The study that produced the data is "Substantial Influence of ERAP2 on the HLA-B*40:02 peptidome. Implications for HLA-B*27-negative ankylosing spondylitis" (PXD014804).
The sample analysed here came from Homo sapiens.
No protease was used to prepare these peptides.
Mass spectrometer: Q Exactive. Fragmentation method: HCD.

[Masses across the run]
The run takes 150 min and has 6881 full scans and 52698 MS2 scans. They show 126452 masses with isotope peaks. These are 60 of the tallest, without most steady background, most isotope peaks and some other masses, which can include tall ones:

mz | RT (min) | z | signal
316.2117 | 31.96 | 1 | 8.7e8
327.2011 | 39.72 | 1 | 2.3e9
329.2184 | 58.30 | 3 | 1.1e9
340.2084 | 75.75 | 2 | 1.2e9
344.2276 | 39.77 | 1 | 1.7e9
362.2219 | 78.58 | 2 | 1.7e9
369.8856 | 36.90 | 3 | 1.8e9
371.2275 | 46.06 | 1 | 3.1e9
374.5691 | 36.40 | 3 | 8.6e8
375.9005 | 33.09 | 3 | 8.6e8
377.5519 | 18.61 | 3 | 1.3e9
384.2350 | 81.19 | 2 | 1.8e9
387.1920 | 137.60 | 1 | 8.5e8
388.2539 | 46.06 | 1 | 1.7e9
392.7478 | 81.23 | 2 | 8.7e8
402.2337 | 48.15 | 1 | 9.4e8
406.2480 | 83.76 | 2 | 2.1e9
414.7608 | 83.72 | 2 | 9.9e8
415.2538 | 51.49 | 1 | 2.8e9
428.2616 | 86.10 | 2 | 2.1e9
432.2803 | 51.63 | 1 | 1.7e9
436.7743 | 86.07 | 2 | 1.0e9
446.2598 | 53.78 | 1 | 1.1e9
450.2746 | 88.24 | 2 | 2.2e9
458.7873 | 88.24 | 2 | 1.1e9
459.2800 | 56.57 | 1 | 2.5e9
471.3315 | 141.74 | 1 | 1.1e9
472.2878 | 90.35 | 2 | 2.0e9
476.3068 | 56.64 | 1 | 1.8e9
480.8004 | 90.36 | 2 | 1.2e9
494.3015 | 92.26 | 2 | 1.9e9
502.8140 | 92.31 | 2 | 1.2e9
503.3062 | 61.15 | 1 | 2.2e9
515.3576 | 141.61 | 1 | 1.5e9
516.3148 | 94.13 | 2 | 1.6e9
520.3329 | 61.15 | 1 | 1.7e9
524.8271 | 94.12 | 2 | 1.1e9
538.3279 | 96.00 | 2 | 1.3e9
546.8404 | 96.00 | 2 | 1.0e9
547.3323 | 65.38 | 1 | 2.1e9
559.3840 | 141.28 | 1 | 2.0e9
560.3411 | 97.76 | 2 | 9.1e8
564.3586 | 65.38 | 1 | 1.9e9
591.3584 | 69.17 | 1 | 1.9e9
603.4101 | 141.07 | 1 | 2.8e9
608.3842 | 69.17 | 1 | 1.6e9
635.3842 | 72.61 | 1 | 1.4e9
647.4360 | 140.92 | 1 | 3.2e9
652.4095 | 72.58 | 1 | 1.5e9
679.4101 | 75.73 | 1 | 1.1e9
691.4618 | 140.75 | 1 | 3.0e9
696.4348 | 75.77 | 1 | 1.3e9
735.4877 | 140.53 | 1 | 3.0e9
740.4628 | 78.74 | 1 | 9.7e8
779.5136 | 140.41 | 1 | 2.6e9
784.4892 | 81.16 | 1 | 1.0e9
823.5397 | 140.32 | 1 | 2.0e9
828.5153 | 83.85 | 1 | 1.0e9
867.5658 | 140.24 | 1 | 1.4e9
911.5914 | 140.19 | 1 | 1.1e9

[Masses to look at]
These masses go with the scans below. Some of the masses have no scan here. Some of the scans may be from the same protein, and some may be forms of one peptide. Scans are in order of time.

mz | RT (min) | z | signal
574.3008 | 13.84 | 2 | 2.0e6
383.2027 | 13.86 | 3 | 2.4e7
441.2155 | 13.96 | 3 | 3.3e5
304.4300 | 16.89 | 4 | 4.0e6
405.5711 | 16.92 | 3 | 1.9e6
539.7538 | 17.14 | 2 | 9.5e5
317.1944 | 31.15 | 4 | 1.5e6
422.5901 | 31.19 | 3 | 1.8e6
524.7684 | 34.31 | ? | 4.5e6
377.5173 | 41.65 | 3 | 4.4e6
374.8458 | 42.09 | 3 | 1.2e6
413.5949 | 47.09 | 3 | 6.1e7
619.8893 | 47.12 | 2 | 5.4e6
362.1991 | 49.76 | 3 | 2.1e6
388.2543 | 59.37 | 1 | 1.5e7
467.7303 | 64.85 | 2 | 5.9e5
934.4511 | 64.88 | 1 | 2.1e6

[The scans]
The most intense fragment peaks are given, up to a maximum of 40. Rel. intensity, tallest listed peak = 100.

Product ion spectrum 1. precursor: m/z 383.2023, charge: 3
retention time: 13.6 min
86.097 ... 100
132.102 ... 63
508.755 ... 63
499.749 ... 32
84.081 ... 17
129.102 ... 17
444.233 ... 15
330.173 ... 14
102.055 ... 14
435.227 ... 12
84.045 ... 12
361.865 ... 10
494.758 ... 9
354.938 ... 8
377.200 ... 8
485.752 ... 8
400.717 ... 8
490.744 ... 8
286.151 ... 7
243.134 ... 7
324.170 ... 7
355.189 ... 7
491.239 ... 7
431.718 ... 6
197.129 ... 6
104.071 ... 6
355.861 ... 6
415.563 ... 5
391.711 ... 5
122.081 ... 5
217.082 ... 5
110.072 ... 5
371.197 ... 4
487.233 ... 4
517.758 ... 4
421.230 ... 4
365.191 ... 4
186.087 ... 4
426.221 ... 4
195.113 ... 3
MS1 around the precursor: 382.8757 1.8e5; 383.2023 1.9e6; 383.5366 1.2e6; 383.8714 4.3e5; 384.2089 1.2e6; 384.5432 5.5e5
Fragment matches: {"86.097": "immonium L/I", "132.102": "y1", "508.755": "b8^2", "499.749": "b8-H2O^2", "84.081": "immonium K-NH3", "444.233": "b7^2", "102.055": "immonium E", "435.227": "b7-H2O^2", "84.045": "immonium E-H2O", "377.200": "p-H2O^3", "400.717": "b6^2", "286.151": "b2", "243.134": "y2-H2O", "391.711": "b6-H2O^2", "217.082": "int ES"}
Peptide: REKKEESEL
Est. probability: 98%
Source protein: Krueppel-like factor 6 (KLF6, Q99612)

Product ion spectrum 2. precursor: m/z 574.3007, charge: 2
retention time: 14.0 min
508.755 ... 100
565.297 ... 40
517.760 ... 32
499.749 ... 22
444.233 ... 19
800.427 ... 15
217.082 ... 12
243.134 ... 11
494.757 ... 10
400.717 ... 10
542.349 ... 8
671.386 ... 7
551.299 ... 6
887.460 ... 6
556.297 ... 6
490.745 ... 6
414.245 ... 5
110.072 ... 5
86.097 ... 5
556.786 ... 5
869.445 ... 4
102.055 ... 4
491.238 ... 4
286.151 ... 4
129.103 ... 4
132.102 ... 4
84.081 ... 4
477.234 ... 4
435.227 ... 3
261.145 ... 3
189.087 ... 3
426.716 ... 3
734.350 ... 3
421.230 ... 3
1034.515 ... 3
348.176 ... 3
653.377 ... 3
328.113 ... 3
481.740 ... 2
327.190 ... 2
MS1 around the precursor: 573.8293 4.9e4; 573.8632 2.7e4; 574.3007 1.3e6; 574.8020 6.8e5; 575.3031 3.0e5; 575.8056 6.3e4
The same neutral mass as scan 1, in a different charge state and at about the same time. Recurring here: scan 1's b2, b6^2, b7^2, b8^2 and y1.
Fragment matches: {"508.755": "b8^2", "565.297": "p-H2O^2", "499.749": "b8-H2O^2", "444.233": "b7^2", "800.427": "b6", "217.082": "int ES", "243.134": "y2-H2O", "400.717": "b6^2", "671.386": "b5", "887.460": "b7", "414.245": "b3", "86.097": "immonium L/I", "869.445": "b7-H2O", "102.055": "immonium E", "286.151": "b2", "132.102": "y1", "84.081": "immonium K-NH3", "435.227": "b7-H2O^2", "261.145": "y2", "189.087": "int ES-CO", "734.350": "y6", "348.176": "y3", "653.377": "b5-H2O", "327.190": "b5-H2O^2"}
Peptide: REKKEESEL
Est. probability: 99%
Source protein: Krueppel-like factor 6 (KLF6, Q99612)

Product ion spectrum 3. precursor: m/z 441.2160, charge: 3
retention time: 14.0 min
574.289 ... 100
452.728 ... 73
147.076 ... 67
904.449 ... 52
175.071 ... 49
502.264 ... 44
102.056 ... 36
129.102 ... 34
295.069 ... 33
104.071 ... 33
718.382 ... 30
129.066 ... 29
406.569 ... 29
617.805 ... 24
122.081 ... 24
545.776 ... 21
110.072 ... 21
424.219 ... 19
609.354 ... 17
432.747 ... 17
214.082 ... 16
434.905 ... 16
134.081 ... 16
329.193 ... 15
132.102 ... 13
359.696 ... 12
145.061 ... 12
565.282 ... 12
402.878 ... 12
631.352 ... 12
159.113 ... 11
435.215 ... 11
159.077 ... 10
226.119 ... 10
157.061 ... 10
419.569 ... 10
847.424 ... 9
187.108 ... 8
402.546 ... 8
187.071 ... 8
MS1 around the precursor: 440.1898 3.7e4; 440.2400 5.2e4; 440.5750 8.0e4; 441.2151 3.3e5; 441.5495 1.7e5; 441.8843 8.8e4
Fragment matches: {"574.289": "y12^2", "452.728": "y9^2", "147.076": "a2", "904.449": "y9", "175.071": "b2", "502.264": "y10^2", "102.056": "immonium E", "718.382": "y7", "617.805": "y13^2", "545.776": "y11^2", "424.219": "y8^2", "214.082": "b3-H2O", "329.193": "y3", "359.696": "y7^2", "145.061": "int SG", "565.282": "y12-H2O^2", "631.352": "y6", "159.113": "int SV-CO", "435.215": "p-H2O^3", "159.077": "int GE-CO", "157.061": "b2-H2O", "847.424": "y8", "187.108": "int SV", "187.071": "int GE"}
Peptide: SSGSVGESSSKGPR
Est. probability: 99%
Source protein: Keratin, type I cytoskeletal 10 (KRT10, P13645) (or a close relative), a common contaminant

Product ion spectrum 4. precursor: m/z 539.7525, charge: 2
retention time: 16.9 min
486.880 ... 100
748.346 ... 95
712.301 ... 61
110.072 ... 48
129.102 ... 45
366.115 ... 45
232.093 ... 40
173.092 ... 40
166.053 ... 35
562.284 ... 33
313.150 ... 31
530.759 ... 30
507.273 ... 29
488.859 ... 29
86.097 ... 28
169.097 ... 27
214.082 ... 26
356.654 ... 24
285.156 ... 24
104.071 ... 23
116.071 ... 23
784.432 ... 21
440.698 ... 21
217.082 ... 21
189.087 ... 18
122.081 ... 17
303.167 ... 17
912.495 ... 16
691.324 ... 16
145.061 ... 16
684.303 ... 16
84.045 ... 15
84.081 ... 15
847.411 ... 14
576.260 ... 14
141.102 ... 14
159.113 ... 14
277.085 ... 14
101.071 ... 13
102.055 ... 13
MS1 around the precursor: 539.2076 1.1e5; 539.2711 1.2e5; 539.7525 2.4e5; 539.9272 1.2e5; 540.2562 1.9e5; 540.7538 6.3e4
Fragment matches: {"748.346": "y8", "232.093": "b3", "173.092": "y2", "562.284": "y6", "313.150": "b4-H2O", "214.082": "b3-H2O", "285.156": "int SSK-H2O", "116.071": "y1", "303.167": "int SSK", "691.324": "y7", "145.061": "b2", "84.045": "immonium E-H2O", "84.081": "immonium K-NH3", "847.411": "y9", "102.055": "immonium E"}
Peptide: SGSVGESSSKGP
Est. probability: 99%
Source protein: Keratin, type I cytoskeletal 10 (KRT10, P13645) (or a close relative), a common contaminant

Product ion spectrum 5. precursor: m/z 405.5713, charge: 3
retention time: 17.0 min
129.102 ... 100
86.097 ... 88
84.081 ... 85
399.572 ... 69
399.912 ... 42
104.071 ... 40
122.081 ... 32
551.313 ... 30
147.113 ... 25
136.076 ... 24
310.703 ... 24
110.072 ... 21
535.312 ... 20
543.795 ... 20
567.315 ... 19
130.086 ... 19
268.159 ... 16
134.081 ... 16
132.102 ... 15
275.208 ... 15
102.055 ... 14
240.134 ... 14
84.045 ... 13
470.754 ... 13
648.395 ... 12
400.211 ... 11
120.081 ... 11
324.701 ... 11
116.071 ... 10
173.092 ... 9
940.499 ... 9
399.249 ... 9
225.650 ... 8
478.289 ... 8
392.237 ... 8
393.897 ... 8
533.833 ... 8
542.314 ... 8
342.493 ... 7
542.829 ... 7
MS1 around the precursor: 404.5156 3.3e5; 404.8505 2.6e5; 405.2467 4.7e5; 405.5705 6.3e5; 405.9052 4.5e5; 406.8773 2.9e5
Fragment matches: {"129.102": "y1-H2O", "86.097": "immonium L/I", "84.081": "immonium K-NH3", "399.572": "p-H2O^3", "551.313": "y9^2", "147.113": "y1", "136.076": "immonium Y", "110.072": "immonium H", "535.312": "b5", "567.315": "y4", "130.086": "y1-NH3", "268.159": "b5^2", "275.208": "y2", "102.055": "immonium E", "84.045": "immonium E-H2O", "470.754": "b8^2", "648.395": "b6", "324.701": "b6^2", "940.499": "b8", "478.289": "b4"}
Peptide: LARHGLYEKK
Est. probability: 98%
Source protein: Small ribosomal subunit protein eS24 (RPS24, P62847)

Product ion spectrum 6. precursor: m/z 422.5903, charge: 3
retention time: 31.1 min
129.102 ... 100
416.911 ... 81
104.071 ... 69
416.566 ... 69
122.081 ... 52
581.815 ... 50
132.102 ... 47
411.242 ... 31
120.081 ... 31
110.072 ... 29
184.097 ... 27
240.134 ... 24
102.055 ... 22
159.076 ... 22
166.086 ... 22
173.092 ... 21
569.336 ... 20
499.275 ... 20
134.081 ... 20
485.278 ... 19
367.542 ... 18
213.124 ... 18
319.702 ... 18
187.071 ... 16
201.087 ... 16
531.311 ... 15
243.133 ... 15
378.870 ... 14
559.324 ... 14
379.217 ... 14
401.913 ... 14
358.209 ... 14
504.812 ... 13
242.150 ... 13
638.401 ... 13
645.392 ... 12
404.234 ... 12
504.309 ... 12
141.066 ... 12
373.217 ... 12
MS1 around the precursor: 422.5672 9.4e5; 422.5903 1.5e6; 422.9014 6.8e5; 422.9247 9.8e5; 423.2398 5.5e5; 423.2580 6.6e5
Fragment matches: {"416.911": "p-NH3^3", "132.102": "y1", "110.072": "immonium H", "240.134": "b2-H2O", "102.055": "immonium E", "569.336": "y9^2", "319.702": "y5^2", "243.133": "y2-NH3", "559.324": "b9-NH3^2", "504.812": "y8^2", "242.150": "y2-H2O", "638.401": "y5"}
Peptide: KELEKHKIQL
Est. probability: 90%
Source protein: Dynactin subunit 1 (DCTN1, Q14203)

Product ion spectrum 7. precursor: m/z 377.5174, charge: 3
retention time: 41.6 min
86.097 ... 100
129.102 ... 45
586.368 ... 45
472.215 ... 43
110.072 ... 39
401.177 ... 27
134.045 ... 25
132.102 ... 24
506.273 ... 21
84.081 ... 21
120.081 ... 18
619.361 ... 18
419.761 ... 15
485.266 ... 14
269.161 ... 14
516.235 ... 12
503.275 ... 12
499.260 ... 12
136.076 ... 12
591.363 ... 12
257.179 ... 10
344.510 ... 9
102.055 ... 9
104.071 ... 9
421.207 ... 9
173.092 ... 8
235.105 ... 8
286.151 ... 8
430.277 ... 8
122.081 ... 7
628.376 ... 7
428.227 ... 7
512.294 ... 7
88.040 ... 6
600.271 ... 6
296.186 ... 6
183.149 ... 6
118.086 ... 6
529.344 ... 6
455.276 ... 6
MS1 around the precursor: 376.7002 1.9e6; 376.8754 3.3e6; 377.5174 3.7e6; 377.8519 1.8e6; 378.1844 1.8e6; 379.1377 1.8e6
Fragment matches: {"86.097": "immonium L/I", "110.072": "immonium H", "132.102": "y1", "120.081": "immonium F", "269.161": "y2", "516.235": "y8^2", "503.275": "y4", "102.055": "immonium E", "88.040": "immonium D"}
Peptide: VDFEHPHHL
Est. probability: 99%
Source protein: Cell adhesion molecule-related/down-regulated by oncogenes (CDON, Q4KMG0)

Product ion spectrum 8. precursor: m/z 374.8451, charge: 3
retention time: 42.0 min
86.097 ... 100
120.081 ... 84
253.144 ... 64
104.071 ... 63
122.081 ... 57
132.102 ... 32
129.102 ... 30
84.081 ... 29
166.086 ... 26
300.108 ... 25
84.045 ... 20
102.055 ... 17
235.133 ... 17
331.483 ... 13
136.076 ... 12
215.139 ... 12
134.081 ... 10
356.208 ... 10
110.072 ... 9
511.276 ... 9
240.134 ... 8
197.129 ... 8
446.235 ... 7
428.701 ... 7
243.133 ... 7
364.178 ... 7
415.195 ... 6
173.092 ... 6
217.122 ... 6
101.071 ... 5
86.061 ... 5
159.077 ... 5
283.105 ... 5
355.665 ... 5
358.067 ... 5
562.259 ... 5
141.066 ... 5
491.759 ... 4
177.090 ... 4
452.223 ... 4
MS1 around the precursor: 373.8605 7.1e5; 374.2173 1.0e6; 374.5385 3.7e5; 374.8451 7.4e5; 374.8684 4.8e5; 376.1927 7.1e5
Fragment matches: {"120.081": "immonium F", "84.081": "immonium K-NH3", "166.086": "y1", "84.045": "immonium E-H2O", "102.055": "immonium E", "110.072": "immonium H", "240.134": "b2-H2O", "428.701": "b7^2", "364.178": "b6^2", "101.071": "immonium Q", "355.665": "b6-NH3^2", "452.223": "b4"}
Peptide: KEGHFQETF
Est. probability: 99%
Source protein: Breast cancer type 2 susceptibility protein (BRCA2, P51587)

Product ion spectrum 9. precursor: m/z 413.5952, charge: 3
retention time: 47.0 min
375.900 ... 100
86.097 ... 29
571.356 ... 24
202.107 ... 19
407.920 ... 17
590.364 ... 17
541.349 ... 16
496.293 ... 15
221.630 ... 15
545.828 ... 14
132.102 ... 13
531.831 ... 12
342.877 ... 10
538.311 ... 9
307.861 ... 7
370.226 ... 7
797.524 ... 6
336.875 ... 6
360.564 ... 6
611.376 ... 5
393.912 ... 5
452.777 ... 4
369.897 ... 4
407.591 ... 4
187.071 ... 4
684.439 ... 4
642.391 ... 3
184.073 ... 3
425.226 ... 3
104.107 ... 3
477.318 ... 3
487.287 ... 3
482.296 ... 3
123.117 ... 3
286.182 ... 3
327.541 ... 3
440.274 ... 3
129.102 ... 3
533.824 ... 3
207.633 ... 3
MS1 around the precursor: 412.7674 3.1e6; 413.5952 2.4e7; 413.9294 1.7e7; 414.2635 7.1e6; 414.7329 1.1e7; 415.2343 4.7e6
Fragment matches: {"86.097": "immonium L/I", "571.356": "y5", "407.920": "p-NH3^3", "496.293": "b8-NH3^2", "221.630": "b3^2", "545.828": "b9-NH3^2", "132.102": "y1", "538.311": "b4-NH3", "797.524": "y7", "452.777": "b7-NH3^2", "407.591": "p-H2O^3", "684.439": "y6", "425.226": "b3-NH3", "477.318": "y8^2", "286.182": "y5^2"}
Peptide: RERIIPRSVL
Est. probability: 99%
Source protein: Nucleosome assembly protein 1-like 1 (NAP1L1, P55209)

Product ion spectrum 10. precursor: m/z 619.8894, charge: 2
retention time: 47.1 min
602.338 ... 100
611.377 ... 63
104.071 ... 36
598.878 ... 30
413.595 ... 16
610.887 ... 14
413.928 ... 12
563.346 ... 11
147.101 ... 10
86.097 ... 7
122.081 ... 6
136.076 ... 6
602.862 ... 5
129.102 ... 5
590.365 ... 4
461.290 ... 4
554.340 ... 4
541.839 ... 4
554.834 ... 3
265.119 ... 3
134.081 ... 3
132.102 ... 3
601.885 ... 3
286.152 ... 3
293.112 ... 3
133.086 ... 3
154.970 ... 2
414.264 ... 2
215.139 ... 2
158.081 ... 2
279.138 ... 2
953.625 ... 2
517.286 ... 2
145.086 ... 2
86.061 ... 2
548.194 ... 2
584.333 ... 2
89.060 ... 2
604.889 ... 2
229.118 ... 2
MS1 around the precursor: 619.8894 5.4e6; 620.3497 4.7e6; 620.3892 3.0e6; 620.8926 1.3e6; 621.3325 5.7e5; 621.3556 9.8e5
Fragment matches: {"611.377": "p-NH3^2", "610.887": "p-H2O^2", "86.097": "immonium L/I", "461.290": "b7^2", "554.340": "b9^2", "541.839": "y9^2", "132.102": "y1", "286.152": "b2", "953.625": "y8"}
Peptide: RERIIPRSVL
Est. probability: 90%
Source protein: Nucleosome assembly protein 1-like 1 (NAP1L1, P55209)

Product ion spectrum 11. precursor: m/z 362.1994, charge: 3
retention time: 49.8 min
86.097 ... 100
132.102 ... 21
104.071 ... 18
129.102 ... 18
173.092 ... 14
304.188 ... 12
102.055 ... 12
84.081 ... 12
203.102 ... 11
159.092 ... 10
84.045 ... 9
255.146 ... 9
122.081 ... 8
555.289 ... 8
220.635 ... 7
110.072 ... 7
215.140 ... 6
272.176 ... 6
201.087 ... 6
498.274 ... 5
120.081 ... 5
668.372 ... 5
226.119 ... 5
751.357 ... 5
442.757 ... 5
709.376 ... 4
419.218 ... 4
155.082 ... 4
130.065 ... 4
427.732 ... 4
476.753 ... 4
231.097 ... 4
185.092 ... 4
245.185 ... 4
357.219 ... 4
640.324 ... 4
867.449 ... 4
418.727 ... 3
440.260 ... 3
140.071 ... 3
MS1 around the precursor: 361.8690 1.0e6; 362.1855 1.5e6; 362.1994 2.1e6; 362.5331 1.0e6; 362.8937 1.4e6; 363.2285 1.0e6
Fragment matches: {"86.097": "immonium L/I", "132.102": "y1", "173.092": "a2", "102.055": "immonium E", "84.081": "immonium K-NH3", "84.045": "immonium E-H2O", "110.072": "immonium H", "201.087": "b2", "498.274": "y8-H2O^2", "442.757": "y7^2", "245.185": "y2"}
Peptide: AENKLM[Oxidation]HIL
Est. probability: 90%
Source protein: Breast cancer type 2 susceptibility protein (BRCA2, P51587)

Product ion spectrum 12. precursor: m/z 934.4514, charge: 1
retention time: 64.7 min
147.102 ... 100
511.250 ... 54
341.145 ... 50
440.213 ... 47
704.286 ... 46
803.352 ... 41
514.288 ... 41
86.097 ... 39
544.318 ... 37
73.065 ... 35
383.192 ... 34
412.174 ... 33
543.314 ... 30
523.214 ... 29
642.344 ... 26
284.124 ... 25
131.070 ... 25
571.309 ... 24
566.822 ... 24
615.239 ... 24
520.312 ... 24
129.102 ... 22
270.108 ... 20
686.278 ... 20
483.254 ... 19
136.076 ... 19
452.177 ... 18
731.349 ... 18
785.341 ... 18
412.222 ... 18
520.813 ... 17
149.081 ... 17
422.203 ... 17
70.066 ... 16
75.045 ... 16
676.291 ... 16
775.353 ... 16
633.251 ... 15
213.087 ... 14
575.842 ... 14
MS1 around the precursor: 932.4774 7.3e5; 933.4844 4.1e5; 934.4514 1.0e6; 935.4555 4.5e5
Fragment matches: {"341.145": "int AGPD", "704.286": "b7", "803.352": "b8", "514.288": "y5", "86.097": "immonium L/I", "383.192": "int PDAV", "642.344": "y7", "284.124": "int PDA", "571.309": "y6", "615.239": "b6-H2O", "270.108": "int GPD", "686.278": "b7-H2O", "136.076": "immonium Y", "785.341": "b8-H2O", "70.066": "immonium P", "676.291": "a7", "633.251": "b6"}
Peptide: YEAGPDAVL
Est. probability: 99%
Source protein: 3'(2'),5'-bisphosphate nucleotidase 1 (BPNT1, O95861)

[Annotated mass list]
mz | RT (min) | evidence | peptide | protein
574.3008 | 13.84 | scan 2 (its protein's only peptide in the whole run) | REKKEESEL | KLF6 (rests on one peptide)
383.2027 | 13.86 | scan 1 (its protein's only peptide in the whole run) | REKKEESEL | KLF6 (rests on one peptide)
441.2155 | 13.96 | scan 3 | SSGSVGESSSKGPR | KRT10 (or a close relative), a contaminant
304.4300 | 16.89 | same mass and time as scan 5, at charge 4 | LARHGLYEKK | RPS24
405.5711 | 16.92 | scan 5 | LARHGLYEKK | RPS24
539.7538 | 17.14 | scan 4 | SGSVGESSSKGP | KRT10 (or a close relative), a contaminant
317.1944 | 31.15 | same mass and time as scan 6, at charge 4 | KELEKHKIQL | DCTN1
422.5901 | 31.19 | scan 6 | KELEKHKIQL | DCTN1
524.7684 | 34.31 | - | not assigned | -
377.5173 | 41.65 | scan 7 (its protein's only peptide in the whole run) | VDFEHPHHL | CDON (rests on one peptide)
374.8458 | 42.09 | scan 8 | KEGHFQETF | BRCA2
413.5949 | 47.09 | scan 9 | RERIIPRSVL | NAP1L1
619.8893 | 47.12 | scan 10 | RERIIPRSVL | NAP1L1
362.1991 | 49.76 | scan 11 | AENKLM[Oxidation]HIL | BRCA2
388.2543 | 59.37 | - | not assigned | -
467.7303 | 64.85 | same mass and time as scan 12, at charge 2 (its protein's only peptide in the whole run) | YEAGPDAVL | BPNT1 (rests on one peptide)
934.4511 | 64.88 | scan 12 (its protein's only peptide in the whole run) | YEAGPDAVL | BPNT1 (rests on one peptide)

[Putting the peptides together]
- Scans 3 and 4: 2 peptides of Keratin, type I cytoskeletal 10 (KRT10, P13645), a common contaminant. These scans cover residues 570-583 of its 584 residues.
- Scans 8 and 11: 2 peptides of Breast cancer type 2 susceptibility protein (BRCA2, P51587). These scans cover residues 3151-3159 and 3176-3184 of its 3418 residues.